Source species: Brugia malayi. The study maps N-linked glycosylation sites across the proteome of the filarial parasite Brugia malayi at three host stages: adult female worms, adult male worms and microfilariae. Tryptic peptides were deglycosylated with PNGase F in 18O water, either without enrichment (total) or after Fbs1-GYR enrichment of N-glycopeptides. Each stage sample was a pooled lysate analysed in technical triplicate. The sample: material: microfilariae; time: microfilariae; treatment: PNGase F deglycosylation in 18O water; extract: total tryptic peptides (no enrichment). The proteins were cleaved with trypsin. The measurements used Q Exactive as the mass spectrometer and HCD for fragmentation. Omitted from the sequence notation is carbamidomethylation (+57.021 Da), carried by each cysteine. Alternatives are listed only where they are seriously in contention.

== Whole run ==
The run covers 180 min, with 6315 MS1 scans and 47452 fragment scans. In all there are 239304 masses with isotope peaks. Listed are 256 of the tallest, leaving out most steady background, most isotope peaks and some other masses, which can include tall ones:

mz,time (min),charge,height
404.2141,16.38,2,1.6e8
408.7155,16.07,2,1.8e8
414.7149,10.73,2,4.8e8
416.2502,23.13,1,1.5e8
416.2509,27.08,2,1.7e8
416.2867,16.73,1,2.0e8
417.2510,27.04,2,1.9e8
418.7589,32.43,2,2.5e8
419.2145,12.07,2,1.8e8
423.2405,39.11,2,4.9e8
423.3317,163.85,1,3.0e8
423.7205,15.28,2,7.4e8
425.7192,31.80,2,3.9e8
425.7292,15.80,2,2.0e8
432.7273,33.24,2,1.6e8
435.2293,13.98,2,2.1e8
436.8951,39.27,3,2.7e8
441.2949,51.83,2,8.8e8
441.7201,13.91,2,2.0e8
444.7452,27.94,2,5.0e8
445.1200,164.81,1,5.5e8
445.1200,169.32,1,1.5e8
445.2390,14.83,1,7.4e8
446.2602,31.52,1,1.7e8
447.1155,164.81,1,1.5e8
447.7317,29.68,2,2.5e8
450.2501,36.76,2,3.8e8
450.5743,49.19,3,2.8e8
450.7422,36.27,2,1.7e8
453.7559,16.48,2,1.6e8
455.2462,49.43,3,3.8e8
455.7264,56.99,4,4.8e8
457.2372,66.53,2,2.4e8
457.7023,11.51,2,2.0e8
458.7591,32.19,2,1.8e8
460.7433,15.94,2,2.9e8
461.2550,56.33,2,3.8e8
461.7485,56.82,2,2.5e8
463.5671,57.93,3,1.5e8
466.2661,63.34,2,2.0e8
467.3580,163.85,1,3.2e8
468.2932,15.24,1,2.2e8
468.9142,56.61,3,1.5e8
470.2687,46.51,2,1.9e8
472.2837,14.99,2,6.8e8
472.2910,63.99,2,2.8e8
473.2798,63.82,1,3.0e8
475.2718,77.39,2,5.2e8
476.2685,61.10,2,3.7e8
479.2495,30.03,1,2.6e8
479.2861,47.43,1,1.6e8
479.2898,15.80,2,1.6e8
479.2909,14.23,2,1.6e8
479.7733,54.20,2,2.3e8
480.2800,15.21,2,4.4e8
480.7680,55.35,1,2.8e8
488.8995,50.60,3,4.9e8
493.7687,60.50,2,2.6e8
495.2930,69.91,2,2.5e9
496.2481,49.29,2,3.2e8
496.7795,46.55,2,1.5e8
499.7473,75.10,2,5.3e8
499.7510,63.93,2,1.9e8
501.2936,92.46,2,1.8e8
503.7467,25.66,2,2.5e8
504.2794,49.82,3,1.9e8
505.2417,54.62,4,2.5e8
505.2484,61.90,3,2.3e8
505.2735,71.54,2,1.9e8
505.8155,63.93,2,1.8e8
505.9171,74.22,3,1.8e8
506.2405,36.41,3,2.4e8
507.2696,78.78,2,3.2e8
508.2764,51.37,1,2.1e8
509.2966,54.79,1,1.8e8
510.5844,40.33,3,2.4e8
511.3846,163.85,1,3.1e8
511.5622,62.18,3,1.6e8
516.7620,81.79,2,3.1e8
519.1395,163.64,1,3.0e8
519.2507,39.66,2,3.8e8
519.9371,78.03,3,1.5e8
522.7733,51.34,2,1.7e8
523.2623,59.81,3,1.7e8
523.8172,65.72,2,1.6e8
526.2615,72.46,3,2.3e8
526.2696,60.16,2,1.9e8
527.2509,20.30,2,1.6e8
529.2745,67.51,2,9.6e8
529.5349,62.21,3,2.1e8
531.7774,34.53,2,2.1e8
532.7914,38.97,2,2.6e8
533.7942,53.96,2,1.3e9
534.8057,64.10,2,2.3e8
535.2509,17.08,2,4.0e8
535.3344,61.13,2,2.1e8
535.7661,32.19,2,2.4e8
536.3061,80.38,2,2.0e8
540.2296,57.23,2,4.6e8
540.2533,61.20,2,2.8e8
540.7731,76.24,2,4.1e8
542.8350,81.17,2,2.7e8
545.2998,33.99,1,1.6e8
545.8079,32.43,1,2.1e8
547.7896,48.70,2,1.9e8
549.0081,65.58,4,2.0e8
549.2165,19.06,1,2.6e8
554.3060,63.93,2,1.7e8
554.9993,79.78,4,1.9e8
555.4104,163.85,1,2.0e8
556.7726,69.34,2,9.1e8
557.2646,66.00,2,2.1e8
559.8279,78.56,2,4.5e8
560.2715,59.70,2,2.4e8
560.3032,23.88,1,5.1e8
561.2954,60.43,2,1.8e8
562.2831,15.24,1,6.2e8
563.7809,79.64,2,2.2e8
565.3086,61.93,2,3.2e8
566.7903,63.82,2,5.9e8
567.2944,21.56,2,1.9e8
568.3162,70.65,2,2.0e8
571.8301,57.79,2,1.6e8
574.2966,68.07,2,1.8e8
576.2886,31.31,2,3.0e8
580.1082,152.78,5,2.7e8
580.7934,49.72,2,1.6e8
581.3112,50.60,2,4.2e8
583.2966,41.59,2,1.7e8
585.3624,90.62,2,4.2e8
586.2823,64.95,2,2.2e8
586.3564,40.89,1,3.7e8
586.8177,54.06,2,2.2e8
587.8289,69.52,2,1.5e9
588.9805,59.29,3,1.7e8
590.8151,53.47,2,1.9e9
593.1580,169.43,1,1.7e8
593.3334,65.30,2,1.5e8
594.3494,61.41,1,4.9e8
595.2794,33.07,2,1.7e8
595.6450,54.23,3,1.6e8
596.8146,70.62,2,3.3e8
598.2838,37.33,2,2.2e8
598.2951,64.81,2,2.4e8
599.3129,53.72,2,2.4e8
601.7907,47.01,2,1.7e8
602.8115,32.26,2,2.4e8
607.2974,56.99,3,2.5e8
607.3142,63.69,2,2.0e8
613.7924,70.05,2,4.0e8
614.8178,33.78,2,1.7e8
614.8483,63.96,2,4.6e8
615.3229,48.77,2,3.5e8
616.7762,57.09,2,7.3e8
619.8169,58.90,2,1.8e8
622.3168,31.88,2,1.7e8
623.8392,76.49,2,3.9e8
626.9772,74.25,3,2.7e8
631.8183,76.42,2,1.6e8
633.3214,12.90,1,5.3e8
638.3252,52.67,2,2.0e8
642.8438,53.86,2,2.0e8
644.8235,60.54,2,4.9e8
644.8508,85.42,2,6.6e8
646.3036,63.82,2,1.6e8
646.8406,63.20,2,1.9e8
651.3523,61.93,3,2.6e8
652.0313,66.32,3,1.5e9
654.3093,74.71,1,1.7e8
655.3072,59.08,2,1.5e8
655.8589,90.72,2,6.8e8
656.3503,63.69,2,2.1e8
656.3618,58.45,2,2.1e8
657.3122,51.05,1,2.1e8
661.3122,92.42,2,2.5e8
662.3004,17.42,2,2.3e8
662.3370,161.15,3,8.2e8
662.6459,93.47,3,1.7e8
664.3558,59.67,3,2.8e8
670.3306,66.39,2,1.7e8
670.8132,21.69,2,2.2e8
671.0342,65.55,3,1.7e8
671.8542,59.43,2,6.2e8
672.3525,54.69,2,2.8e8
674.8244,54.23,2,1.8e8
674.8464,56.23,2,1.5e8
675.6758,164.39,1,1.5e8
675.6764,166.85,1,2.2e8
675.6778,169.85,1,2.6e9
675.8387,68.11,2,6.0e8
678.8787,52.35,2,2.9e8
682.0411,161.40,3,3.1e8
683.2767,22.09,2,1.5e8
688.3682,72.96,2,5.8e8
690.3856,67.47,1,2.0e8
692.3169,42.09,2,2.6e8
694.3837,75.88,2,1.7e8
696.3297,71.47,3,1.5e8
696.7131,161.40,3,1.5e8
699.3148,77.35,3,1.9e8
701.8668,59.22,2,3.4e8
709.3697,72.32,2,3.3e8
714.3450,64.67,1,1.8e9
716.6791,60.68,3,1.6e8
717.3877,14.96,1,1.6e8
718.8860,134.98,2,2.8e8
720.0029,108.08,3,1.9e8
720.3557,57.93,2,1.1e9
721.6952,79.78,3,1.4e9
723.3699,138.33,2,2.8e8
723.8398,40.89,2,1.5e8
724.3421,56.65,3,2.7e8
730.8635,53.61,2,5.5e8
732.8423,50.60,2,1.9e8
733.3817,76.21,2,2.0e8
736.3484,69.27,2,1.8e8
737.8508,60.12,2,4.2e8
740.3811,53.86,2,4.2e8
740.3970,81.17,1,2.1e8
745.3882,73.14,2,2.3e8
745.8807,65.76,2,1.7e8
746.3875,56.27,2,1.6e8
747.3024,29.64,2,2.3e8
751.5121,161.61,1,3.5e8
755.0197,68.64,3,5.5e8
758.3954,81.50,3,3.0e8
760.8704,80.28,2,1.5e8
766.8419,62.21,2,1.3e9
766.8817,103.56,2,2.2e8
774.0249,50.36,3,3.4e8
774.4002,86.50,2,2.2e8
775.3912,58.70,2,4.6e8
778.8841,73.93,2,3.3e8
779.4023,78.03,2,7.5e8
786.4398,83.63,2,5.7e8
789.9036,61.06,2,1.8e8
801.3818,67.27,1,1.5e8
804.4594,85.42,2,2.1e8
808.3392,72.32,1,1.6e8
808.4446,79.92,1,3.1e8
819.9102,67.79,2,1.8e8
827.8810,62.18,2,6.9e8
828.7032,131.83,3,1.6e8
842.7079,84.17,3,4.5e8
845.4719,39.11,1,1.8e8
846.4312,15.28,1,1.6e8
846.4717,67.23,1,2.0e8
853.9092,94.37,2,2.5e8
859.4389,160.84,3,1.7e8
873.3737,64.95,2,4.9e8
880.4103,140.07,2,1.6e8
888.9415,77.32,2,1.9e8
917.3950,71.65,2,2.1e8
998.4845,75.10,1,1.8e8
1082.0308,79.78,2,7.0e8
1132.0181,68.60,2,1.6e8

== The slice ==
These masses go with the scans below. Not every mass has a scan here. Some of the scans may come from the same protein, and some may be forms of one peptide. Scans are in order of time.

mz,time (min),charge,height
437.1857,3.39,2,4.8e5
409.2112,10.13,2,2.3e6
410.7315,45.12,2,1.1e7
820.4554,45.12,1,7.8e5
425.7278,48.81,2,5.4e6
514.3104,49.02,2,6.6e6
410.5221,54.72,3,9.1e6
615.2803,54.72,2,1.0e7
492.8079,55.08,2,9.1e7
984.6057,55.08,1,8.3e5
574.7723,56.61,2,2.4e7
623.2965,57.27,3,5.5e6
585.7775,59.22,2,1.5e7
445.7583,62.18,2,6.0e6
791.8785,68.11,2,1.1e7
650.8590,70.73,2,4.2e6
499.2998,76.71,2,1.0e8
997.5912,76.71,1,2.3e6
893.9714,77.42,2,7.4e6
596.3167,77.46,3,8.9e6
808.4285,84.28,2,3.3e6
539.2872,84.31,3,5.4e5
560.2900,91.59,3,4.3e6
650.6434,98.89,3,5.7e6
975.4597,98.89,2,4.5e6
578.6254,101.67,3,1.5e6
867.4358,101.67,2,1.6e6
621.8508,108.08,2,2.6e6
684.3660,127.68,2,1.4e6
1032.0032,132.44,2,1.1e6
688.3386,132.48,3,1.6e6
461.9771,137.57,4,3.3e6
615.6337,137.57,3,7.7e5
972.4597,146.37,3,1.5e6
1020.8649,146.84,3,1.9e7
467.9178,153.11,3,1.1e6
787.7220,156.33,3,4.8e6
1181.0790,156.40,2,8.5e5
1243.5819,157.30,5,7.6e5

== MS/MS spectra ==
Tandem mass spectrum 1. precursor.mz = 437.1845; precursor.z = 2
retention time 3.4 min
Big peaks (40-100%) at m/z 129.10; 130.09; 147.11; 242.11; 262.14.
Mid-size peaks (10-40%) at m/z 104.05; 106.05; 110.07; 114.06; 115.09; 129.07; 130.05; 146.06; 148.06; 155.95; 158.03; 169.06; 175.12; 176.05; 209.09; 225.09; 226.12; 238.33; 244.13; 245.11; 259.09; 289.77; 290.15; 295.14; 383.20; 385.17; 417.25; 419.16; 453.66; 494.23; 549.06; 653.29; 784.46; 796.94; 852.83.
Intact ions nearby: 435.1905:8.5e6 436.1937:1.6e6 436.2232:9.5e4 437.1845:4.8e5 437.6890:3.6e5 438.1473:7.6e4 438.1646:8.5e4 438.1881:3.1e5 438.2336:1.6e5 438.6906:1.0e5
Suggested sequence: not identified

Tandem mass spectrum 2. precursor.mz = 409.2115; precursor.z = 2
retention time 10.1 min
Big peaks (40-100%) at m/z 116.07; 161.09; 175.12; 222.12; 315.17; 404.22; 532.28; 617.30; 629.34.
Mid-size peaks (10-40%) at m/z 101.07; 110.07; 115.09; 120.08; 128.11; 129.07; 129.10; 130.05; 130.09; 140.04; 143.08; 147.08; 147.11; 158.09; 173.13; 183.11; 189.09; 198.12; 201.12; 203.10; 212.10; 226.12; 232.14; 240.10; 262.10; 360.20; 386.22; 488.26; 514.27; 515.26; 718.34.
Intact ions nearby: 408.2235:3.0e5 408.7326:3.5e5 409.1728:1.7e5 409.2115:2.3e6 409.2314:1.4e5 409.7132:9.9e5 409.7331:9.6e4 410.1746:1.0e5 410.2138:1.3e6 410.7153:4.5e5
Suggested sequence: VTEQQGR
Conf.: probable, 95%
Alternatives: n/a
Fragment ions: y5 = 617.30; y1 = 175.12; y6 = 718.34; y4 = 488.26; a2 = 173.13; imm Q = 101.07; y1-NH3 = 158.09; y2 = 232.14; y3 = 360.20; b2 = 201.12; b2-H2O = 183.11

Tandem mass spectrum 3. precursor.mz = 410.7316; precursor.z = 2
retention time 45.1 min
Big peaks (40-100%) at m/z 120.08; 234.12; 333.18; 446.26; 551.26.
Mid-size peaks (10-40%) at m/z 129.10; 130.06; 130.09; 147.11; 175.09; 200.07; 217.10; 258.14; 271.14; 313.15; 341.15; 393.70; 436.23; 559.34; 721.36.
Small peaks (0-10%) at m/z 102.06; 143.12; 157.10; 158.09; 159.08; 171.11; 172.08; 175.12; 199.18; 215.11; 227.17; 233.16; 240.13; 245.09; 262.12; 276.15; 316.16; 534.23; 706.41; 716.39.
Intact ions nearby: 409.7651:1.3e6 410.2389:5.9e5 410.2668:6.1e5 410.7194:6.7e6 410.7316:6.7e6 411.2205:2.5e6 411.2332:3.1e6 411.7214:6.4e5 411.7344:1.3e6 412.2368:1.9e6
Suggested sequence: NFILGEK
Conf.: secure, 98%
Alternatives: n/a
Fragment ions: imm F = 120.08; a2 = 234.12; y4 = 446.26; y3 = 333.18; y1-H2O = 129.10; y5 = 559.34; y1 = 147.11; y1-NH3 = 130.09; y2-H2O = 258.14; int. IL-CO = 199.18; int. LG-CO = 143.12; b2 = 262.12; int. LG = 171.11; imm E = 102.06; b2-NH3 = 245.09; y2 = 276.15; int. IL = 227.17; y6 = 706.41

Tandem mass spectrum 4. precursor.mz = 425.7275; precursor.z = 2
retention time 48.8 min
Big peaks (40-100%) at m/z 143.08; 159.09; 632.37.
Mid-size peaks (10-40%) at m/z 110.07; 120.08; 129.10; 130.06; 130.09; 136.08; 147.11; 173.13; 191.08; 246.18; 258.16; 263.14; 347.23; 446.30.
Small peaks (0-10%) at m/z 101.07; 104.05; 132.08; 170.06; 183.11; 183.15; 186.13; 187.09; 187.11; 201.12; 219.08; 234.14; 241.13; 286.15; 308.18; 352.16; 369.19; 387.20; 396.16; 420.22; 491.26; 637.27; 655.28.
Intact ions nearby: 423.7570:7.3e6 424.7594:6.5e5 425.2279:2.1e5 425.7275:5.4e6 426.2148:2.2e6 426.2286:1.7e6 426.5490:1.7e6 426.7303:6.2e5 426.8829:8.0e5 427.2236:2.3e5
Suggested sequence: SMWVTVK
Conf.: secure, 99%
Alternatives: n/a
Fragment ions: y5 = 632.37; imm W = 159.09; a2 = 191.08; y1 = 147.11; y1-H2O = 129.10; y1-NH3 = 130.09; int. WV-CO = 258.16; y3 = 347.23; int. VT-CO = 173.13; y4 = 446.30; y2 = 246.18; int. WV = 286.15; int. VT = 201.12; int. WVT = 387.20; b2 = 219.08; int. WVT-H2O = 369.19; imm M = 104.05; int. VT-H2O = 183.11; y5-NH3++ = 308.18

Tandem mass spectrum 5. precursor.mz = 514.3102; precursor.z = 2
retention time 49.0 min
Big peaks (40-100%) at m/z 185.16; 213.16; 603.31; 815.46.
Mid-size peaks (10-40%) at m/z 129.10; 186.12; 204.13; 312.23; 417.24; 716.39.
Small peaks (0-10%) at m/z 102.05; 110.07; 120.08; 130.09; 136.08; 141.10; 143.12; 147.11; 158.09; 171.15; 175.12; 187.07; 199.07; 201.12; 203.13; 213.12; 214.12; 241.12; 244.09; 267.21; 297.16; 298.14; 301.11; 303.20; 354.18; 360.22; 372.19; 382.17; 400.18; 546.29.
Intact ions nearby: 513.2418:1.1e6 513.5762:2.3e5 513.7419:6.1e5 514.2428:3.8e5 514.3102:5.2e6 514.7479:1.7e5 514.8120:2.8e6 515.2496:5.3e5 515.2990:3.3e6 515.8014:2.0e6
Suggested sequence: LVVIGEGGVGK
Conf.: secure, 99%
Alternatives: n/a
Fragment ions: a2 = 185.16; b2 = 213.16; y7 = 603.31; y9 = 815.46; y2 = 204.13; y8 = 716.39; y1-H2O = 129.10; b3 = 312.23; y5 = 417.24; y2-H2O = 186.12; y1 = 147.11; int. GE = 187.07; int. GEG = 244.09; y1-NH3 = 130.09; int. GEGG = 301.11; y3 = 303.20; imm E = 102.05; y4 = 360.22; y6 = 546.29; int. GGV = 214.12

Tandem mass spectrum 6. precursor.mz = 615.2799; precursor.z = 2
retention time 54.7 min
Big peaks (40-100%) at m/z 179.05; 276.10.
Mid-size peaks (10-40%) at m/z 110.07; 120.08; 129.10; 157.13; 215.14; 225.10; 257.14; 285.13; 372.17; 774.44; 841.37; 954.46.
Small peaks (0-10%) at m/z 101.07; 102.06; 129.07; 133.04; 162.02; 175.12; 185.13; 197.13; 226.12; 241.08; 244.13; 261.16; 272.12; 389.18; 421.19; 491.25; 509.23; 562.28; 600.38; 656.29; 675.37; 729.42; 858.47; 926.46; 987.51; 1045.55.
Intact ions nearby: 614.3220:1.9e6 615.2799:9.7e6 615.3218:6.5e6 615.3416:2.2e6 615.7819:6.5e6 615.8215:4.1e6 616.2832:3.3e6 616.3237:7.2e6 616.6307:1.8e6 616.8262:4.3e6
Suggested sequence: SHFHFGQLPC
Conf.: secure, 99%
Alternatives: n/a
Fragment ions: y2 = 276.10; y1 = 179.05; b8 = 954.46; imm H = 110.07; b2 = 225.10; int. HF = 285.13; b3 = 372.17; b7 = 841.37; imm F = 120.08; int. HF-CO = 257.14; b4 = 509.23; b5 = 656.29; a8 = 926.46; b7++ = 421.19; imm Q = 101.07; y3 = 389.18; imm C(cam) = 133.04

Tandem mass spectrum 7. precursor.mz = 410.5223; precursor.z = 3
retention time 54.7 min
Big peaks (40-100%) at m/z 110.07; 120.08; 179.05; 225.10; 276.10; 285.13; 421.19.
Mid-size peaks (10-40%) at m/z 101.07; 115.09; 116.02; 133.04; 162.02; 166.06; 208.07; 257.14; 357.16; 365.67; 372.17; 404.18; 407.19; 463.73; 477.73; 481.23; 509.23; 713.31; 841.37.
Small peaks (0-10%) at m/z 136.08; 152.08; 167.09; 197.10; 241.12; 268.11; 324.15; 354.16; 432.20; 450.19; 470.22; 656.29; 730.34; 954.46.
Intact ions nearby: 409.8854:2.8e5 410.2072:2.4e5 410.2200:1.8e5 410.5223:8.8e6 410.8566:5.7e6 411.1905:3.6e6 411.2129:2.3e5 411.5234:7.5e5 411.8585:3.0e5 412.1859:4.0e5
Same neutral mass as scan 6, at another charge and at about the same time. Recurring here: scan 6's b3, b4, b5, b7, b7++, b8, y1 and y2.
Suggested sequence: SHFHFGQLPC
Conf.: secure, 99%
Alternatives: n/a
Fragment ions: imm F = 120.08; y1 = 179.05; b7++ = 421.19; imm H = 110.07; y2 = 276.10; b2 = 225.10; int. HF = 285.13; b3 = 372.17; b7 = 841.37; imm C(cam) = 133.04; b4 = 509.23; int. HF-CO = 257.14; b8++ = 477.73; imm Q = 101.07; b6 = 713.31; a4 = 481.23; b6++ = 357.16; int. FHF = 432.20; b3-H2O = 354.16; b8 = 954.46; b5 = 656.29; a2 = 197.10; int. HFGQ = 470.22

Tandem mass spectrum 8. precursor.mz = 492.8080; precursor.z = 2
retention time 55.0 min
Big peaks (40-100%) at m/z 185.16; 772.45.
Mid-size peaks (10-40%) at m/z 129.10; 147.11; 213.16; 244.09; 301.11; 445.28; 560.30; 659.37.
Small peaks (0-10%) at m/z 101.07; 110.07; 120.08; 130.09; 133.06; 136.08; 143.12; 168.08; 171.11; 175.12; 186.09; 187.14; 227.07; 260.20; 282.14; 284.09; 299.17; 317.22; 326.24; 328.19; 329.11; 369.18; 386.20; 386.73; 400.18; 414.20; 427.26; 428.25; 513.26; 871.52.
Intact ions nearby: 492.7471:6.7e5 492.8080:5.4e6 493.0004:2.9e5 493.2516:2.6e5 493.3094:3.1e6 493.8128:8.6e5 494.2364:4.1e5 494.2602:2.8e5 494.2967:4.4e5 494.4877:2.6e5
Suggested sequence: LVLVDQGIK
Conf.: secure, 99%
Alternatives: n/a
Fragment ions: a2 = 185.16; y7 = 772.45; b2 = 213.16; y6 = 659.37; y5 = 560.30; int. DQG = 301.11; y1 = 147.11; int. DQ = 244.09; y4 = 445.28; y1-H2O = 129.10; y4-NH3 = 428.25; y3 = 317.22; y1-NH3 = 130.09; y8 = 871.52; int. GI-CO = 143.12; y4-H2O = 427.26; int. DQGI = 414.20; int. QGI = 299.17; int. VDQG = 400.18; int. QG = 186.09; imm Q = 101.07; y2 = 260.20; b3 = 326.24; int. LVD = 328.19; int. GI = 171.11; y7++ = 386.73

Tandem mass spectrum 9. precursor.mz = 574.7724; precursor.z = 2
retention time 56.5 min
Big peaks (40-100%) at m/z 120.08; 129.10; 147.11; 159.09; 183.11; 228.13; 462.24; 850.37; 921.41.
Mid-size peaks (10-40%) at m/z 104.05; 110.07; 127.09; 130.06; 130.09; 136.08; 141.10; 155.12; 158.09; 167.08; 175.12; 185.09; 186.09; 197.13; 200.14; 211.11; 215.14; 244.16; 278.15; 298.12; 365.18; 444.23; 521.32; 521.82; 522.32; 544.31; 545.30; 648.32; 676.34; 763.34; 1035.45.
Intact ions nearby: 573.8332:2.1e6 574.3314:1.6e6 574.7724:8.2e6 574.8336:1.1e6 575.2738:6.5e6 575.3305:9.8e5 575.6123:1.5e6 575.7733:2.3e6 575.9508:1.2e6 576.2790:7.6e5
Suggested sequence: INASDWPSMK
Conf.: secure, 99%
Alternatives: n/a
Fragment ions: y4 = 462.24; imm W = 159.09; b2 = 228.13; y1-H2O = 129.10; y8 = 921.41; y1 = 147.11; y7 = 850.37; y5 = 648.32; y1-NH3 = 130.09; y9 = 1035.45; int. NA-CO = 158.09; int. PS = 185.09; y2 = 278.15; int. PS-H2O = 167.08; b2-NH3 = 211.11; y3 = 365.18; a2 = 200.14; y6 = 763.34; imm M = 104.05; int. NA = 186.09; y4-H2O = 444.23

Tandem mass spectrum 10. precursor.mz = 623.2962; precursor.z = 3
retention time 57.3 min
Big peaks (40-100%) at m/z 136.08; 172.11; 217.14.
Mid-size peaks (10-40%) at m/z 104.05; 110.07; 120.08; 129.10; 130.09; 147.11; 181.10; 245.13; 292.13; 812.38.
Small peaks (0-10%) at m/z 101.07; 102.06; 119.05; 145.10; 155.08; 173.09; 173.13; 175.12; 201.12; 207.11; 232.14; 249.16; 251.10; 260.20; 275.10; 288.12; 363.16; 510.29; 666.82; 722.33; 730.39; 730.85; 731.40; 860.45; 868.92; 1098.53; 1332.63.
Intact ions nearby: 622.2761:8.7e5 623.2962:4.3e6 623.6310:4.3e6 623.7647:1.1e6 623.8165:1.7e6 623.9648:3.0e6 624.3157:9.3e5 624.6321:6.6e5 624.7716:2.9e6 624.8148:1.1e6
Suggested sequence: MIYQAYDTEKDSYIK
Conf.: secure, 99%
Alternatives: n/a
Fragment ions: imm Y = 136.08; a2 = 217.14; y13++ = 812.38; y1-H2O = 129.10; imm M = 104.05; int. YQ = 292.13; y1 = 147.11; y1-NH3 = 130.09; b2 = 245.13; y12-NH3++ = 722.33; y11++ = 666.82; imm Q = 101.07; int. YQA = 363.16; y14++ = 868.92; y4 = 510.29; y2 = 260.20; imm E = 102.06; y11 = 1332.63; y9 = 1098.53; y12++ = 730.85; int. SY = 251.10

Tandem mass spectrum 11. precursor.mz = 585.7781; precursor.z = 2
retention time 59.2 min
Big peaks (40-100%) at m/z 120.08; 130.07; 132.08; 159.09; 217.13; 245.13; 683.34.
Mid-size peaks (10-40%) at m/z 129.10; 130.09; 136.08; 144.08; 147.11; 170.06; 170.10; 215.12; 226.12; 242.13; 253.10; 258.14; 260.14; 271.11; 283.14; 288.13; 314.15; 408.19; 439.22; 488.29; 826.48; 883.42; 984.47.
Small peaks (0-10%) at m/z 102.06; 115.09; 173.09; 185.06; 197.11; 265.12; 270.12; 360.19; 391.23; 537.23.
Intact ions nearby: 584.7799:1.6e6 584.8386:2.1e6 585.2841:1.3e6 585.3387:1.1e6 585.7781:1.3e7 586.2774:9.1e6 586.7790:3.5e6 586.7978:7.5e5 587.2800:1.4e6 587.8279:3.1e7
Suggested sequence: WTAEPFYEK
Conf.: secure, 99%
Alternatives: n/a
Fragment ions: imm W = 159.09; int. PF-CO = 217.13; y5 = 683.34; imm F = 120.08; int. PF = 245.13; imm Y = 136.08; y7 = 883.42; y1-H2O = 129.10; y1 = 147.11; y1-NH3 = 130.09; y3 = 439.22; y8 = 984.47; y2-H2O = 258.14; b2 = 288.13; a2 = 260.14; int. PFY = 408.19; imm E = 102.06; int. EPFY = 537.23; b2-H2O = 270.12; int. TA = 173.09

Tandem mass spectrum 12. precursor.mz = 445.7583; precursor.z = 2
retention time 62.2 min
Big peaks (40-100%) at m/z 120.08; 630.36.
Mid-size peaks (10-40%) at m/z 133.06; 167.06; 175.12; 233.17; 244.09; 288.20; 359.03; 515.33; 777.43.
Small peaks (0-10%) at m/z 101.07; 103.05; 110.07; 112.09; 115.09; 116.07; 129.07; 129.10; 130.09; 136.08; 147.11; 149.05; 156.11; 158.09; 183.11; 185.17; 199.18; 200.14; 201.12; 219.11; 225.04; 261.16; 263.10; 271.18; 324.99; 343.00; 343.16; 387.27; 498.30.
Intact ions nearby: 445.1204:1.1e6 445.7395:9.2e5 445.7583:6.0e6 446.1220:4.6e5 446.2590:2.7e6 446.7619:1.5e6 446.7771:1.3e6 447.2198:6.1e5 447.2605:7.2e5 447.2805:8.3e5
Suggested sequence: LFDQVLR
Conf.: secure, 99%
Alternatives: n/a
Fragment ions: imm F = 120.08; y5 = 630.36; a2 = 233.17; y1 = 175.12; y4 = 515.33; int. DQ = 244.09; y6 = 777.43; y2 = 288.20; y1-NH3 = 158.09; y2-NH3 = 271.18; imm Q = 101.07; b2 = 261.16; y3 = 387.27; int. DQV = 343.16; y4-NH3 = 498.30; int. FD = 263.10; imm R-NH3 = 112.09

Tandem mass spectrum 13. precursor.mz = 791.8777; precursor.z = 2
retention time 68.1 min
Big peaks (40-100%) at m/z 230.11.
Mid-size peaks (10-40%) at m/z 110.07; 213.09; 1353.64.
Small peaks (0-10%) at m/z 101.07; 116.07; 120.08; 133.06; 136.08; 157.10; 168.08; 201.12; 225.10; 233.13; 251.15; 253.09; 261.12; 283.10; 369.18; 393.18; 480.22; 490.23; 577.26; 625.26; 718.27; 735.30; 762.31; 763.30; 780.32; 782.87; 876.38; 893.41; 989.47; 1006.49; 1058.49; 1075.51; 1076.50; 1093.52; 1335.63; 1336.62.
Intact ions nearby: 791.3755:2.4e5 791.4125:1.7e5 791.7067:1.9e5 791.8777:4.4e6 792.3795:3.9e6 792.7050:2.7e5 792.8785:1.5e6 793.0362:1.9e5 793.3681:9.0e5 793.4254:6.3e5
Suggested sequence: QGDLNDHLLSPYPN
Conf.: secure, 99%
Alternatives: n/a
Fragment ions: y2 = 230.11; imm H = 110.07; y2-NH3 = 213.09; b12 = 1353.64; b12-NH3 = 1336.62; y1 = 133.06; b7-NH3 = 763.30; imm Y = 136.08; b10 = 1093.52; int. PY-CO = 233.13; y5 = 577.26; y4 = 490.23; b9-NH3 = 989.47; b9 = 1006.49; b10-NH3 = 1076.50; b6-H2O = 625.26; b8-NH3 = 876.38; y3 = 393.18; b10-H2O = 1075.51; precursor-H2O++ = 782.87; b8 = 893.41; b7 = 780.32; int. DH = 253.09; b7-H2O = 762.31; b3-H2O = 283.10; int. HL = 251.15; b12-H2O = 1335.63; int. LS = 201.12; a1 = 101.07; int. DH-CO = 225.10; int. LNDH = 480.22; int. PY = 261.12; b2-H2O = 168.08

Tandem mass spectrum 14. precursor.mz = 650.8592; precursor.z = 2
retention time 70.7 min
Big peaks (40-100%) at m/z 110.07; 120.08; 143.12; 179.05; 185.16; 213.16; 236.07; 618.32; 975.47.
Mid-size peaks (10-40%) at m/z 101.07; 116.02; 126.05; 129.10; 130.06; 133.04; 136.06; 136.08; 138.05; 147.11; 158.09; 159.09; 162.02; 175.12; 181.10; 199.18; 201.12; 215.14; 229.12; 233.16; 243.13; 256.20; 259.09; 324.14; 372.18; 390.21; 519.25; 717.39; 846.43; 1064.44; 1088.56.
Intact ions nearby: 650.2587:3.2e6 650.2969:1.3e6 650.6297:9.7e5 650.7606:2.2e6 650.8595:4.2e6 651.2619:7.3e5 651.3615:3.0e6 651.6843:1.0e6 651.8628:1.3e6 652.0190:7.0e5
Suggested sequence: VLIEEVVENTR
Conf.: secure, 99%
Alternatives: n/a
Fragment ions: a2 = 185.16; b2 = 213.16; y8 = 975.47; y5 = 618.32; y7 = 846.43; y6 = 717.39; y9 = 1088.56; y1 = 175.12; y4 = 519.25; y3 = 390.21; y1-NH3 = 158.09; int. IEE = 372.18

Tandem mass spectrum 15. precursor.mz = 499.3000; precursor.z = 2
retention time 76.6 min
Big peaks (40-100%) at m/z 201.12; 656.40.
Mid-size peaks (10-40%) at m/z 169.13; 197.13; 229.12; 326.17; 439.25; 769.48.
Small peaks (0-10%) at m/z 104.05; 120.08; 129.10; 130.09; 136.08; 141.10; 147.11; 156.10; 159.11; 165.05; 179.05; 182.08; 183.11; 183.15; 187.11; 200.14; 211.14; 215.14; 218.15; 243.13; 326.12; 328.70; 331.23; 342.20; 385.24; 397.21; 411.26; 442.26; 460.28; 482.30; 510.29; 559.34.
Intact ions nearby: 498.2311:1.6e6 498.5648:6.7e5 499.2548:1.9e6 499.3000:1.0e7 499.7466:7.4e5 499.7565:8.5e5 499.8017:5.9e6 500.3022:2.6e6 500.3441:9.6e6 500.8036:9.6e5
Suggested sequence: DILPVELAK
Conf.: secure, 99%
Alternatives: n/a
Fragment ions: a2 = 201.12; y6 = 656.40; b2 = 229.12; int. PV-CO = 169.13; int. PVE = 326.17; int. PV = 197.13; y7 = 769.48; b4 = 439.25; y1 = 147.11; y6++ = 328.70; y2 = 218.15; y1-H2O = 129.10; y4 = 460.28; y3 = 331.23; y1-NH3 = 130.09; int. PVELA = 510.29; y7++ = 385.24; b3 = 342.20; int. EL-CO = 215.14; a4 = 411.26; y4-H2O = 442.26; y5 = 559.34; int. LP = 211.14; int. EL = 243.13; y2-H2O = 200.14; int. LP-CO = 183.15

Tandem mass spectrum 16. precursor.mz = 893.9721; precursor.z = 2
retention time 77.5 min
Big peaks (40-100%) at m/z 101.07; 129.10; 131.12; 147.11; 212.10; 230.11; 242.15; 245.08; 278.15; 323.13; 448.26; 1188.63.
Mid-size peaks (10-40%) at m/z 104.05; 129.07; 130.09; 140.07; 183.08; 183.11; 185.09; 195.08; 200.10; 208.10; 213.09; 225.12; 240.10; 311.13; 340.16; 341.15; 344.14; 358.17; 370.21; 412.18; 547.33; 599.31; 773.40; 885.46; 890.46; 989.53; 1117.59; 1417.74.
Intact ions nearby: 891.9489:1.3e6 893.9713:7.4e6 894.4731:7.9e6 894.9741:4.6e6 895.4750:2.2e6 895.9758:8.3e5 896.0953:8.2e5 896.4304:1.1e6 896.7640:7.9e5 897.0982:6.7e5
Suggested sequence: LQQTQAQVDEVVGIMK
Conf.: secure, 99%
Alternatives: n/a
Fragment ions: b2 = 242.15; y2 = 278.15; imm Q = 101.07; y4 = 448.26; y1 = 147.11; int. QT = 230.11; y11 = 1188.63; int. QT-H2O = 212.10; y1-H2O = 129.10; int. DE = 245.08; int. VDE = 344.14; b2-NH3 = 225.12; y5 = 547.33; y8 = 890.46; int. QA = 200.10; y9 = 989.53; y1-NH3 = 130.09; b3 = 370.21; int. QQT-H2O = 340.16; y10 = 1117.59; imm M = 104.05; precursor-NH3++ = 885.46; y14++ = 773.40; y13 = 1417.74; b5 = 599.31; int. QQT = 358.17

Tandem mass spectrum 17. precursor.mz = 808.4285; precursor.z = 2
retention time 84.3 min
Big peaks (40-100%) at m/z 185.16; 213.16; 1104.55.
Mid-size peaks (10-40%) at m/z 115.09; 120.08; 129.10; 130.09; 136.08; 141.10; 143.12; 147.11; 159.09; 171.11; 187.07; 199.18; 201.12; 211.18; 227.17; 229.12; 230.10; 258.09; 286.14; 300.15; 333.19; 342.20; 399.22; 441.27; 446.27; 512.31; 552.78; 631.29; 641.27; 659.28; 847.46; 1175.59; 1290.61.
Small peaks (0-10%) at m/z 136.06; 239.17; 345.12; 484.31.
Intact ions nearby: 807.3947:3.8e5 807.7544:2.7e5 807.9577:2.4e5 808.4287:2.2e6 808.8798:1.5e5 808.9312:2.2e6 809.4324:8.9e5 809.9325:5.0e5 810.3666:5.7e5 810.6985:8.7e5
Suggested sequence: VLLDAPCSGTGVIWK
Conf.: secure, 99%
Alternatives: n/a
Fragment ions: a2 = 185.16; y10 = 1104.55; b2 = 213.16; int. LD = 229.12; y10++ = 552.78; int. PC = 258.09; y2 = 333.19; int. LLD = 342.20; int. LDA = 300.15; imm W = 159.09; y1 = 147.11; int. LD-CO = 201.12; y1-H2O = 129.10; int. LL-CO = 199.18; y1-NH3 = 130.09; int. PC-CO = 230.10; y12 = 1290.61; y11 = 1175.59; y8 = 847.46; y3 = 446.27; int. DA = 187.07; b4 = 441.27; b5 = 512.31; int. LL = 227.17; a5 = 484.31; int. PCS = 345.12

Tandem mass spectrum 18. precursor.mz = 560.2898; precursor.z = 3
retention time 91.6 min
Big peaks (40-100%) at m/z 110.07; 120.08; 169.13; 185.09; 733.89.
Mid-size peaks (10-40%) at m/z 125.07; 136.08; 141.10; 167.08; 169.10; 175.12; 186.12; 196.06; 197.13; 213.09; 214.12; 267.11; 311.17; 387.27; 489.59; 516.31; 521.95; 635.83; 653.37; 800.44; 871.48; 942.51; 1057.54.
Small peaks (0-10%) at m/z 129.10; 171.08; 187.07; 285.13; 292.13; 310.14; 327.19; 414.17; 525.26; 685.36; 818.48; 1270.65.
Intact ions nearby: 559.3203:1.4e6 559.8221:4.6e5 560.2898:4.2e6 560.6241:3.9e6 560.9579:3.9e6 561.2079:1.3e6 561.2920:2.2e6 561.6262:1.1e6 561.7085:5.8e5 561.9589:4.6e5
Suggested sequence: DPPVNVDAAFHELVR
Conf.: secure, 99%
Alternatives: n/a
Fragment ions: a2 = 185.09; y13++ = 733.89; int. PV-CO = 169.13; imm H = 110.07; imm F = 120.08; b2 = 213.09; int. PVN = 311.17; int. VN-CO = 186.12; y1 = 175.12; y9 = 1057.54; int. PV = 197.13; y11++ = 635.83; y8 = 942.51; y5 = 653.37; int. VN = 214.12; y6 = 800.44; y4 = 516.31; y14+++ = 521.95; y13+++ = 489.59; y3 = 387.27; y7 = 871.48; int. HE = 267.11; int. FH = 285.13; b3 = 310.14; b3-H2O = 292.13; y11 = 1270.65; y12++ = 685.36; y5++ = 327.19; int. DA = 187.07; int. FHE = 414.17; int. PVNVD = 525.26

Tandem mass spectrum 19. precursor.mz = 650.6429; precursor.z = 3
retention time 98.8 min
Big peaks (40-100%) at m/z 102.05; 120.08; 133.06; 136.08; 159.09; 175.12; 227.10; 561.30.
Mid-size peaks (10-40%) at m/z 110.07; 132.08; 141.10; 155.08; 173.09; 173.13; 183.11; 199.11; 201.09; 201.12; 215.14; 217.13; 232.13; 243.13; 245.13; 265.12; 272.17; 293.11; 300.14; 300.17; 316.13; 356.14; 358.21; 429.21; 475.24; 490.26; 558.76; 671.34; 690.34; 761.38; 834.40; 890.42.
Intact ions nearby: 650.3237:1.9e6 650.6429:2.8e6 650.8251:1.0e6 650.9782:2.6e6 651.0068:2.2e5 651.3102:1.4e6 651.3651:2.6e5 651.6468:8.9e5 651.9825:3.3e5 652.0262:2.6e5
Suggested sequence: IWELEYPEEAEASLDR
Conf.: secure, 99%
Alternatives: n/a
Fragment ions: imm Y = 136.08; y1 = 175.12; y5 = 561.30; int. PE = 227.10; imm W = 159.09; imm E = 102.05; y4 = 490.26; int. SL-CO = 173.13; y6 = 690.34; int. PE-CO = 199.11; y7 = 761.38; int. EY = 293.11; int. SL = 201.12; int. PEE = 356.14; int. EY-CO = 265.12; b3 = 429.21; b2 = 300.17; y8 = 890.42; a2 = 272.17; int. EL-CO = 215.14; y10++ = 558.76; int. WE = 316.13; int. EA = 201.09; b6 = 834.40; int. EL = 243.13; b5 = 671.34; int. EA-CO = 173.09; int. SL-H2O = 183.11

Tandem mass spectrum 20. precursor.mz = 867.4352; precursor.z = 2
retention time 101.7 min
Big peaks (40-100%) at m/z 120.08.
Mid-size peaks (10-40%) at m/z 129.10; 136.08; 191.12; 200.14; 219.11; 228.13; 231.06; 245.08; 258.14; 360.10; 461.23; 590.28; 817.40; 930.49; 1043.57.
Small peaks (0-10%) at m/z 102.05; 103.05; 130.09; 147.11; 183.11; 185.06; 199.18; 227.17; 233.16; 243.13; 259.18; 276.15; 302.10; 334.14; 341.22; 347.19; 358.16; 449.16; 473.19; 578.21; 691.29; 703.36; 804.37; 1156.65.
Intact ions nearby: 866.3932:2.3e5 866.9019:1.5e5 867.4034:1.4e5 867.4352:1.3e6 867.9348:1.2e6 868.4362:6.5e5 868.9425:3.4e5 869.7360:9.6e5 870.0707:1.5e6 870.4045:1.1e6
Suggested sequence: FADDELLLNIENAEK
Conf.: secure, 99%
Alternatives: n/a
Fragment ions: imm F = 120.08; y8 = 930.49; y7 = 817.40; a2 = 191.12; y9 = 1043.57; int. LN = 228.13; y4 = 461.23; int. DE = 245.08; b2 = 219.11; y5 = 590.28; int. DD = 231.06; y2-H2O = 258.14; y1-H2O = 129.10; int. LN-CO = 200.14; int. DDE = 360.10; int. EL = 243.13; y1 = 147.11; b3 = 334.14; int. ADD = 302.10; int. LL-CO = 199.18; b7 = 804.37; y10 = 1156.65; imm E = 102.05; int. DEL = 358.16; b6 = 691.29; b4 = 449.16; int. LL = 227.17; y3 = 347.19; y6 = 703.36; int. DDEL = 473.19; y2 = 276.15; b5 = 578.21; y1-NH3 = 130.09; int. LLN = 341.22

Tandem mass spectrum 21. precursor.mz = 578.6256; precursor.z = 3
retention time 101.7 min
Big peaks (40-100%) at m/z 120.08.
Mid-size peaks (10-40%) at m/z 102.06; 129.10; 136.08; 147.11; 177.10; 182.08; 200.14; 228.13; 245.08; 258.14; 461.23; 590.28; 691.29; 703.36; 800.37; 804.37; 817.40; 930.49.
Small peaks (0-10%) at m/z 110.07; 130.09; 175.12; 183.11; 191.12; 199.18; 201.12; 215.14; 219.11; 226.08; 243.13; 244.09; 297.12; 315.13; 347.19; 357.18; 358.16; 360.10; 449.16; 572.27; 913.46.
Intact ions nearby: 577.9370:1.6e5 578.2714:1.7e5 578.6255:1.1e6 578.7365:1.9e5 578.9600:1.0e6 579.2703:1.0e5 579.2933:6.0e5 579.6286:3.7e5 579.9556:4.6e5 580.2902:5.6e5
The same neutral mass as scan 20, at another charge and at about the same time. Recurring here: scan 20's b7, y1, y3, y4, y5, y6, y7 and y8.
Suggested sequence: FADDELLLNIENAEK
Conf.: secure, 99%
Alternatives: n/a
Fragment ions: imm F = 120.08; y7 = 817.40; y5 = 590.28; y1-H2O = 129.10; int. LN = 228.13; b6 = 691.29; y1 = 147.11; y6 = 703.36; b7 = 804.37; int. LN-CO = 200.14; y8 = 930.49; int. DE = 245.08; y2-H2O = 258.14; y7-NH3 = 800.37; imm E = 102.06; y4 = 461.23; y1-NH3 = 130.09; int. EL = 243.13; b2 = 219.11; a2 = 191.12; y3 = 347.19; y5-H2O = 572.27; int. EN = 244.09; int. DDE = 360.10; int. EL-CO = 215.14; int. ENA-H2O = 297.12; int. EN-H2O = 226.08; int. DEL = 358.16; b4 = 449.16; y8-NH3 = 913.46; int. ENA = 315.13; int. NIE = 357.18

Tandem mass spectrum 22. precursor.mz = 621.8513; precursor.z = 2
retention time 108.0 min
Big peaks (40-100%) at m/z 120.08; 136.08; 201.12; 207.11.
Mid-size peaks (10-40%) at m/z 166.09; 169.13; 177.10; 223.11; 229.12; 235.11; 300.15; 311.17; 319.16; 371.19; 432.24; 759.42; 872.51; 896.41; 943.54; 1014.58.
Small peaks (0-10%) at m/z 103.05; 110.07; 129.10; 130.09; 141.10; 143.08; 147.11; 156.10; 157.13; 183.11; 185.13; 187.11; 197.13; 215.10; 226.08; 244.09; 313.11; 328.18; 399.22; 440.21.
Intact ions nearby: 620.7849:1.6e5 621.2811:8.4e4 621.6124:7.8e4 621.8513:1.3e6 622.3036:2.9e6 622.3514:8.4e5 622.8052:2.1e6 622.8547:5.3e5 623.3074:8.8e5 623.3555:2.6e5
Suggested sequence: DIAAIDVILGDK
Conf.: secure, 99%
Alternatives: n/a
Fragment ions: a2 = 201.12; b2 = 229.12; b3 = 300.15; y10 = 1014.58; y7 = 759.42; y4 = 432.24; y8 = 872.51; b4 = 371.19; y9 = 943.54; y3 = 319.16; y1 = 147.11; int. IDV = 328.18; y1-H2O = 129.10; int. AIDV = 399.22; y1-NH3 = 130.09

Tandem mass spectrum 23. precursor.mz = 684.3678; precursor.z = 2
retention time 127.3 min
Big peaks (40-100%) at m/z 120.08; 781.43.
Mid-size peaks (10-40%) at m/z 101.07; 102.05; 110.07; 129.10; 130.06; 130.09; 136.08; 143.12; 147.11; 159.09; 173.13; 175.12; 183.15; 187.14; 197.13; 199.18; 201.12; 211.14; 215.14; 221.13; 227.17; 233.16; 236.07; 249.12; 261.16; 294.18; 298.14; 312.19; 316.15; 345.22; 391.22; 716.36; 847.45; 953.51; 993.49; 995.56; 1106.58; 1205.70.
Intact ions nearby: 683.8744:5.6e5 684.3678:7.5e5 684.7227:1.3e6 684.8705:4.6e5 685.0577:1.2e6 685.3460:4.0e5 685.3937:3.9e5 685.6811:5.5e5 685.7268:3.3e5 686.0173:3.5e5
Suggested sequence: ISDVFQVLGDFK
Conf.: probable, 90%
Alternatives: n/a
Fragment ions: imm F = 120.08; y2 = 294.18; y1-H2O = 129.10; b2 = 201.12; b3 = 316.15; imm Q = 101.07; a2 = 173.13; y8 = 953.51; b3-H2O = 298.14; y1-NH3 = 130.09; y1 = 147.11
Probable co-eluting peptide: TFSDLAVIPITLPGNQPLR (3+, m/z 684.72): y1 = 175.12; b2 = 249.12; y7 = 781.43; b8 = 847.45; y9 = 995.56; y11 = 1205.70

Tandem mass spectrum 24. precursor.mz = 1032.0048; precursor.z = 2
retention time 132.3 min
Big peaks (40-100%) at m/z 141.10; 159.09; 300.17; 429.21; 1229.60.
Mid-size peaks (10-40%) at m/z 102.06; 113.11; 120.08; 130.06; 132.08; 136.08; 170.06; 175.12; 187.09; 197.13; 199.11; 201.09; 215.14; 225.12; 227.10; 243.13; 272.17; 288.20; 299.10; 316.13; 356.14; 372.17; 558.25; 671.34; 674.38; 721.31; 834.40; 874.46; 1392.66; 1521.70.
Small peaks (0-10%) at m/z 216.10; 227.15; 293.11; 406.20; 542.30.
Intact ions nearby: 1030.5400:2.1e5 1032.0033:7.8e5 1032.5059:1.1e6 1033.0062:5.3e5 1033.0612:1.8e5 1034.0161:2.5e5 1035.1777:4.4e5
Relative to scan 19, this peptide measures about 113.09 Da heavier. Recurring here: that scan's b2, b3, b5 and b6. Shifted by that mass: that scan's y1 to 288.20 (y2 here), y5 to 674.38 (y6 here), y7 to 874.46 (y8 here).
Suggested sequence: IWELEYPEEAEASLDRL
Conf.: secure, 99%
Alternatives: n/a
Fragment ions: y11 = 1229.60; b2 = 300.17; b3 = 429.21; imm W = 159.09; a2 = 272.17; int. WE = 316.13; y12 = 1392.66; y2 = 288.20; imm Y = 136.08; int. EL = 243.13; int. EL-CO = 215.14; b6 = 834.40; int. PE = 227.10; int. WELE = 558.25; imm E = 102.06; int. EL-H2O = 225.12; int. PEE = 356.14; int. PE-CO = 199.11; y6 = 674.38; int. ELE = 372.17; y13 = 1521.70; b5 = 671.34; y8 = 874.46; int. EA = 201.09; int. EY = 293.11; int. LEY = 406.20; b4 = 542.30

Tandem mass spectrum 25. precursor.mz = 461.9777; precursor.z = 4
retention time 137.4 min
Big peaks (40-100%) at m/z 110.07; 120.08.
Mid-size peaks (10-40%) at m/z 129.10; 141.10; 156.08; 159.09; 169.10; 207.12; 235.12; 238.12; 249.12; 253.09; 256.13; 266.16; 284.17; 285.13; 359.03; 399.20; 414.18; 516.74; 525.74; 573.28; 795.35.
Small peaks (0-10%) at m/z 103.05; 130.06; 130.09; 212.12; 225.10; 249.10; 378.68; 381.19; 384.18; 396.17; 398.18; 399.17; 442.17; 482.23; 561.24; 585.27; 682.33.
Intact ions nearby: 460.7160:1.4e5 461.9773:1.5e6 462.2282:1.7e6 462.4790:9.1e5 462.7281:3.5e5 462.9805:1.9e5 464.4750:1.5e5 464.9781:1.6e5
Suggested sequence: FEHFPHPASLPWDHK
Conf.: secure, 99%
Alternatives: n/a
Fragment ions: imm H = 110.07; imm F = 120.08; y2 = 284.17; b3 = 414.18; int. DH = 253.09; int. PAS-H2O = 238.12; b9-H2O++ = 516.74; int. PA = 169.10; b9++ = 525.74; imm W = 159.09; int. PAS = 256.13; y2-H2O = 266.16; int. PH-CO = 207.12; int. PH = 235.12; int. PA-CO = 141.10; y3 = 399.20; y1-H2O = 129.10; a2 = 249.12; b10-H2O++ = 573.28; int. HF = 285.13; b6 = 795.35; y4 = 585.27; y5 = 682.33; b8++ = 482.23; int. PWD = 399.17; b3-H2O = 396.17; b4 = 561.24; y3-H2O = 381.19; int. DH-CO = 225.10; y1-NH3 = 130.09; b6++ = 398.18

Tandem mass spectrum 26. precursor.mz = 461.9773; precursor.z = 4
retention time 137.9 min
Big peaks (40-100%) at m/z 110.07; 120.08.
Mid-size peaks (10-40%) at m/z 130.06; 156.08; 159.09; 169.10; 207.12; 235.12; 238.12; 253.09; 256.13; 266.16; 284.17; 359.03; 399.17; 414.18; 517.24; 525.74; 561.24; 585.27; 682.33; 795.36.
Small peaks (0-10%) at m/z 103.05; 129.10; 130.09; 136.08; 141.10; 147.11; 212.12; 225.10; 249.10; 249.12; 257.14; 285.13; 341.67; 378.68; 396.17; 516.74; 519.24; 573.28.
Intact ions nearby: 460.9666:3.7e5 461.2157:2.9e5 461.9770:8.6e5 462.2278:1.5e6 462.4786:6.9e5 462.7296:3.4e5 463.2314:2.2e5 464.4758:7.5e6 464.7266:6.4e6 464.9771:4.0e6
Same precursor as scan 25. Recurring here: scan 25's b3, b4, b6, b9++, y2, y4 and y5.
Suggested sequence: FEHFPHPASLPWDHK
Conf.: secure, 99%
Alternatives: n/a
Fragment ions: imm H = 110.07; imm F = 120.08; y2 = 284.17; imm W = 159.09; int. PH = 235.12; int. DH = 253.09; b3 = 414.18; int. PAS-H2O = 238.12; int. PAS = 256.13; y2-H2O = 266.16; y5 = 682.33; y4 = 585.27; b4 = 561.24; int. PWD = 399.17; int. PA = 169.10; b6 = 795.36; b9++ = 525.74; int. PH-CO = 207.12; int. PA-CO = 141.10; int. HFPH = 519.24; int. HF = 285.13; y1-H2O = 129.10; a2 = 249.12; y1-NH3 = 130.09; b9-H2O++ = 516.74; y5++ = 341.67; y1 = 147.11; b10-H2O++ = 573.28; int. DH-CO = 225.10; b3-H2O = 396.17; int. HF-CO = 257.14

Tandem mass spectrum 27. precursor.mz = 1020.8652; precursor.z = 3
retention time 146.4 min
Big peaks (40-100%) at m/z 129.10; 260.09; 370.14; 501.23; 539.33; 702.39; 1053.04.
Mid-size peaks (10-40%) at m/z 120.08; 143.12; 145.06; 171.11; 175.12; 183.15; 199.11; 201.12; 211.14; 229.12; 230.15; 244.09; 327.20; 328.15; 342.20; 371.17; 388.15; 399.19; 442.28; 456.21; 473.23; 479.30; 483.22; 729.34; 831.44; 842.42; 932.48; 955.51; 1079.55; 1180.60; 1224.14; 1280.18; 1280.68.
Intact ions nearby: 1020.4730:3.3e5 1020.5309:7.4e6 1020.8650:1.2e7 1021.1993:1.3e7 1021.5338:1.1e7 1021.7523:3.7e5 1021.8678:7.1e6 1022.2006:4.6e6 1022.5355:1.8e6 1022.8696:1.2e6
Suggested sequence: unidentified

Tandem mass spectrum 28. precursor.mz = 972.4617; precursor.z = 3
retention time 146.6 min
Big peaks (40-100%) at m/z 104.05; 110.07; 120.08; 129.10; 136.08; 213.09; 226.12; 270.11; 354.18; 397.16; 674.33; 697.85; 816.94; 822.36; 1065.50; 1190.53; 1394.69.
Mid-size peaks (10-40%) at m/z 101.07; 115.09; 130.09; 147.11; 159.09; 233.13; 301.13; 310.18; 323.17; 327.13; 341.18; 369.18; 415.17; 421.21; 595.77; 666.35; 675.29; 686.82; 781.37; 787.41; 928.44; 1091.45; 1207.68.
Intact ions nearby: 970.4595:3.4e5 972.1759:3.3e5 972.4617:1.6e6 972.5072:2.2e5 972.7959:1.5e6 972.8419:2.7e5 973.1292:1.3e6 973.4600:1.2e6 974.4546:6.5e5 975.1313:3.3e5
Suggested sequence: HYNPYFPDGVISMPQQLFDGGIEYK
Conf.: secure, 99%
Alternatives: n/a
Fragment ions: b6 = 822.36; imm F = 120.08; imm H = 110.07; b3-H2O = 397.16; y12 = 1394.69; imm Y = 136.08; y12++ = 697.85; int. PDG = 270.11; int. PQ = 226.12; int. PD = 213.09; y1-H2O = 129.10; int. PQQ = 354.18; imm M = 104.05; b10 = 1190.53; y2 = 310.18; b3 = 415.17; y1 = 147.11; b2 = 301.13; y8 = 928.44; y6 = 666.35; imm Q = 101.07; y1-NH3 = 130.09; y7 = 781.37; b12-H2O++ = 686.82; int. PDGV = 369.18; b9 = 1091.45; b10++ = 595.77; b5 = 675.29; y3-H2O = 421.21

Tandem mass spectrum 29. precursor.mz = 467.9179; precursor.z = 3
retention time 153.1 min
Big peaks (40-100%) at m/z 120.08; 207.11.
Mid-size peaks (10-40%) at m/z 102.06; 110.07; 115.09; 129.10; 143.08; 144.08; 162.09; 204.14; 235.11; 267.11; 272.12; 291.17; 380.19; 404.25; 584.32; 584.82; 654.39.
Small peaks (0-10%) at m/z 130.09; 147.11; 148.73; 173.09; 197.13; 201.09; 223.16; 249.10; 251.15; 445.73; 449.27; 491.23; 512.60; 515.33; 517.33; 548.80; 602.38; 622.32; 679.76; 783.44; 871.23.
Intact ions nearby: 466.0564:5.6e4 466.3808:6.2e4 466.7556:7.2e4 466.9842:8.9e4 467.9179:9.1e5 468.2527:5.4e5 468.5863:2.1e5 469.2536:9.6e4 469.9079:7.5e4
Suggested sequence: SFAAELEHLLSGK
Conf.: secure, 99%
Alternatives: n/a
Fragment ions: a2 = 207.11; imm F = 120.08; imm H = 110.07; int. LEH = 380.19; b2 = 235.11; int. AA-CO = 115.09; y1-H2O = 129.10; y3 = 291.17; int. AA = 143.08; y6 = 654.39; y11++ iso1 = 584.82; y2 = 204.14; imm E = 102.06; y4 = 404.25; y11++ = 584.32; int. AAE = 272.12; int. EH = 267.11; int. EH-H2O = 249.10; y7 = 783.44; int. AE = 201.09; y1-NH3 = 130.09; int. AE-CO = 173.09; int. HL-CO = 223.16; y10++ = 548.80; y5 = 517.33; y1 = 147.11; int. HL = 251.15

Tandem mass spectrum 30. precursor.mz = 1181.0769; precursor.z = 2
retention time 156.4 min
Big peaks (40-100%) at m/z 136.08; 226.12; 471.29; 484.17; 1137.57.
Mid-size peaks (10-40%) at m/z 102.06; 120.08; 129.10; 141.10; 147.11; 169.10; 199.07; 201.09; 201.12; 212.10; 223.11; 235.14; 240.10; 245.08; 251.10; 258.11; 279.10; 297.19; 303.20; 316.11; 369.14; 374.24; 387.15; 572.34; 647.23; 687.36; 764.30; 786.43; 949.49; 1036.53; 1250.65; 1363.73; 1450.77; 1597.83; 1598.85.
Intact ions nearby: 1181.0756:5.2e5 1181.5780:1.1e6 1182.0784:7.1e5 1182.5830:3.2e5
Suggested sequence: EGAEDYVFSLLTSYVDTPAGVK
Conf.: secure, 99%
Alternatives: n/a
Fragment ions: imm Y = 136.08; y5 = 471.29; int. PAG = 226.12; b5-H2O = 484.17; y11 = 1137.57; imm F = 120.08; y12 = 1250.65; y10 = 1036.53; y7 = 687.36; int. ED = 245.08; y6 = 572.34; int. AE = 201.09; int. PA = 169.10; y3 = 303.20; y1-H2O = 129.10; int. SY = 251.10; int. AED = 316.11; y14 = 1450.77; int. PA-CO = 141.10; y15 = 1597.83; b4-H2O = 369.14; y8 = 786.43; a1 = 102.06; b7 = 764.30; b4 = 387.15; y1 = 147.11; y9 = 949.49; b6-H2O = 647.23; y4 = 374.24; int. SY-CO = 223.11; b3 = 258.11; b3-H2O = 240.10; int. SL = 201.12; y13 = 1363.73; int. DY = 279.10

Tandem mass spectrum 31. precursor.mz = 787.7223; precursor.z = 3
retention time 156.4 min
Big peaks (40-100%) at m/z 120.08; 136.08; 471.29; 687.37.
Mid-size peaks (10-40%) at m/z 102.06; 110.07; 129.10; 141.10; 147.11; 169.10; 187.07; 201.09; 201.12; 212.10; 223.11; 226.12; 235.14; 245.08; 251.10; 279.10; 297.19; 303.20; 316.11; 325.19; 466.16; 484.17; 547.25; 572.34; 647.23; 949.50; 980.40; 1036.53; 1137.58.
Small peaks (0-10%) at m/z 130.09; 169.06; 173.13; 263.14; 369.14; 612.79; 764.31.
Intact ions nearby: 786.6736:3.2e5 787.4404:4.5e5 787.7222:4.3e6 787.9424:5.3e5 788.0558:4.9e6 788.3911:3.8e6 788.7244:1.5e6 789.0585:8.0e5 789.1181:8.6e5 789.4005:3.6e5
The same neutral mass as scan 30, at another charge and at about the same time. Recurring here: scan 30's y1, y3, y5, y6, y7, y9, y10 and y11.
Suggested sequence: EGAEDYVFSLLTSYVDTPAGVK
Conf.: probable, 90%
Alternatives: n/a
Fragment ions: imm Y = 136.08; imm F = 120.08; y5 = 471.29; y7 = 687.37; int. PAG = 226.12; y9 = 949.50; y6 = 572.34; y11 = 1137.58; b5-H2O = 484.17; y10 = 1036.53; y1 = 147.11; int. SY-CO = 223.11; int. PA = 169.10; int. YV-CO = 235.14; a1 = 102.06; int. SY = 251.10; y3 = 303.20; y1-H2O = 129.10; int. AE = 201.09; int. ED = 245.08; b6-H2O = 647.23; int. PA-CO = 141.10; int. PAGV = 325.19; b9-H2O = 980.40; int. SL = 201.12; int. DY = 279.10; int. AED = 316.11; b2 = 187.07; y1-NH3 = 130.09; b7 = 764.31; int. SL-CO = 173.13; int. YV = 263.14; b2-H2O = 169.06; b4-H2O = 369.14

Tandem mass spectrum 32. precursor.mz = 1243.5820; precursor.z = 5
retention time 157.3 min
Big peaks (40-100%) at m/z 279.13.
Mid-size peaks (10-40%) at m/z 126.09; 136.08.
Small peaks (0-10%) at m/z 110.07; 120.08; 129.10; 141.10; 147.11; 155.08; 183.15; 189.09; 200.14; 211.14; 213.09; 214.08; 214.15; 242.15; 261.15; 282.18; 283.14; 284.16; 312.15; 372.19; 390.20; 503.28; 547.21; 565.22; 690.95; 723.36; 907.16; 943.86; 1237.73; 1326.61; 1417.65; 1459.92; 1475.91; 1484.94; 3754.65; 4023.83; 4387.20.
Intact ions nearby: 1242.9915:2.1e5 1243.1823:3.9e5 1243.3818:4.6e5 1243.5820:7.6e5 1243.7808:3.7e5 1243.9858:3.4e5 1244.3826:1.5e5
Suggested sequence: no peptide assigned

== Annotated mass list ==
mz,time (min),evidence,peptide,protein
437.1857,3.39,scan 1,unknown,-
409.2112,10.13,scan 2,VTEQQGR,bma-ras-2
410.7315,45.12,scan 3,NFILGEK,Bma-gst-1
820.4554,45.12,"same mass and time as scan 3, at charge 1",NFILGEK,Bma-gst-1
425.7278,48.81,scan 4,SMWVTVK,bma-cyc-1
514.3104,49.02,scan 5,LVVIGEGGVGK,bma-ras-2
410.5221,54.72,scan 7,SHFHFGQLPC,Bma-gst-1
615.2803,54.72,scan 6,SHFHFGQLPC,Bma-gst-1
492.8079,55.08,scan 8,LVLVDQGIK,Bma-gst-1
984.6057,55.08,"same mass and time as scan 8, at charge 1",LVLVDQGIK,Bma-gst-1
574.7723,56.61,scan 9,INASDWPSMK,Bma-gst-1
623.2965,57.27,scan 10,MIYQAYDTEKDSYIK,Bma-gst-1
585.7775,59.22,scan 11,WTAEPFYEK,bma-cyc-1
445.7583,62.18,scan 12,LFDQVLR,bma-ras-2
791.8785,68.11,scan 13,QGDLNDHLLSPYPN,bma-cyc-1
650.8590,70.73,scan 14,VLIEEVVENTR,Bma-nol-2
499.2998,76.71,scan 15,DILPVELAK,Bma-gst-1
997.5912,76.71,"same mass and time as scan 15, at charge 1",DILPVELAK,Bma-gst-1
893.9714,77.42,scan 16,LQQTQAQVDEVVGIMK,bma-snb-1
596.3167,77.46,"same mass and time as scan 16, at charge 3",LQQTQAQVDEVVGIMK,bma-snb-1
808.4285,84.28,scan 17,VLLDAPCSGTGVIWK,Bma-nol-2
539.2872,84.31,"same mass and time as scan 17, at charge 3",VLLDAPCSGTGVIWK,Bma-nol-2
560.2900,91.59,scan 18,DPPVNVDAAFHELVR,bma-ras-2
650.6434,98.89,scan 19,IWELEYPEEAEASLDR,Bma-unc-87
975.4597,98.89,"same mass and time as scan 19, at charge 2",IWELEYPEEAEASLDR,Bma-unc-87
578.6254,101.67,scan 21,FADDELLLNIENAEK,Bma-nol-2
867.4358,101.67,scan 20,FADDELLLNIENAEK,Bma-nol-2
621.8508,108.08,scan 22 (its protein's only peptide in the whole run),DIAAIDVILGDK,"Cadmium-inducible lysosomal protein CDR-5, putative (A0A4E9F9R5) (rests on one peptide)"
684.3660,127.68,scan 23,ISDVFQVLGDFK,Bma-nol-2
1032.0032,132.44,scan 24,IWELEYPEEAEASLDRL,Bma-unc-87
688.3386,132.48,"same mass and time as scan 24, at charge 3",IWELEYPEEAEASLDRL,Bma-unc-87
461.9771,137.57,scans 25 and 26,FEHFPHPASLPWDHK,bma-cyc-1
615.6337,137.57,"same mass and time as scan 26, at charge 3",FEHFPHPASLPWDHK,bma-cyc-1
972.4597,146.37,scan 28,HYNPYFPDGVISMPQQLFDGGIEYK,bma-cyc-1
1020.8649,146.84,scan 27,unknown,-
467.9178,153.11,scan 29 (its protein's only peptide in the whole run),SFAAELEHLLSGK,Bma-eel-1 (rests on one peptide)
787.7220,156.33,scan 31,EGAEDYVFSLLTSYVDTPAGVK,bma-cyc-1
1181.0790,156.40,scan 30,EGAEDYVFSLLTSYVDTPAGVK,bma-cyc-1
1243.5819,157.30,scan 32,unknown,-

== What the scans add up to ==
- Scans 2, 5, 12 and 18: 4 peptides of BMA-RAS-2 (bma-ras-2, A0A0H5S0W7). These scans cover residues 19-29, 109-115, 139-145 and 162-176 of its 212 residues.
- Scans 3, 6, 7, 8, 9, 10 and 15: 6 peptides of Glutathione S-transferase (Bma-gst-1, A0A0H5S7P0). These scans cover residues 19-27, 33-52, 104-127 and 140-146 of its 208 residues.
- Scans 4, 11, 13, 25, 26, 28, 30 and 31: 6 peptides of BMA-CYC-1 (bma-cyc-1, A0A0K0IZY1). These scans cover residues 54-68, 136-149, 173-194, 200-224, 244-252 and 287-293 of its 303 residues.
- Scans 14, 17, 20, 21 and 23: 4 peptides of NOL1/NOP2/sun family putative RNA methylase containing protein (Bma-nol-2, A0A4E9F979). These scans cover residues 2-12, 216-230, 256-267 and 472-486 of its 739 residues.
- Scans 19 and 24: 2 peptides of BMA-UNC-87, isoform b (Bma-unc-87, A0A5S6PJF5). These scans cover residues 360-376 of its 376 residues.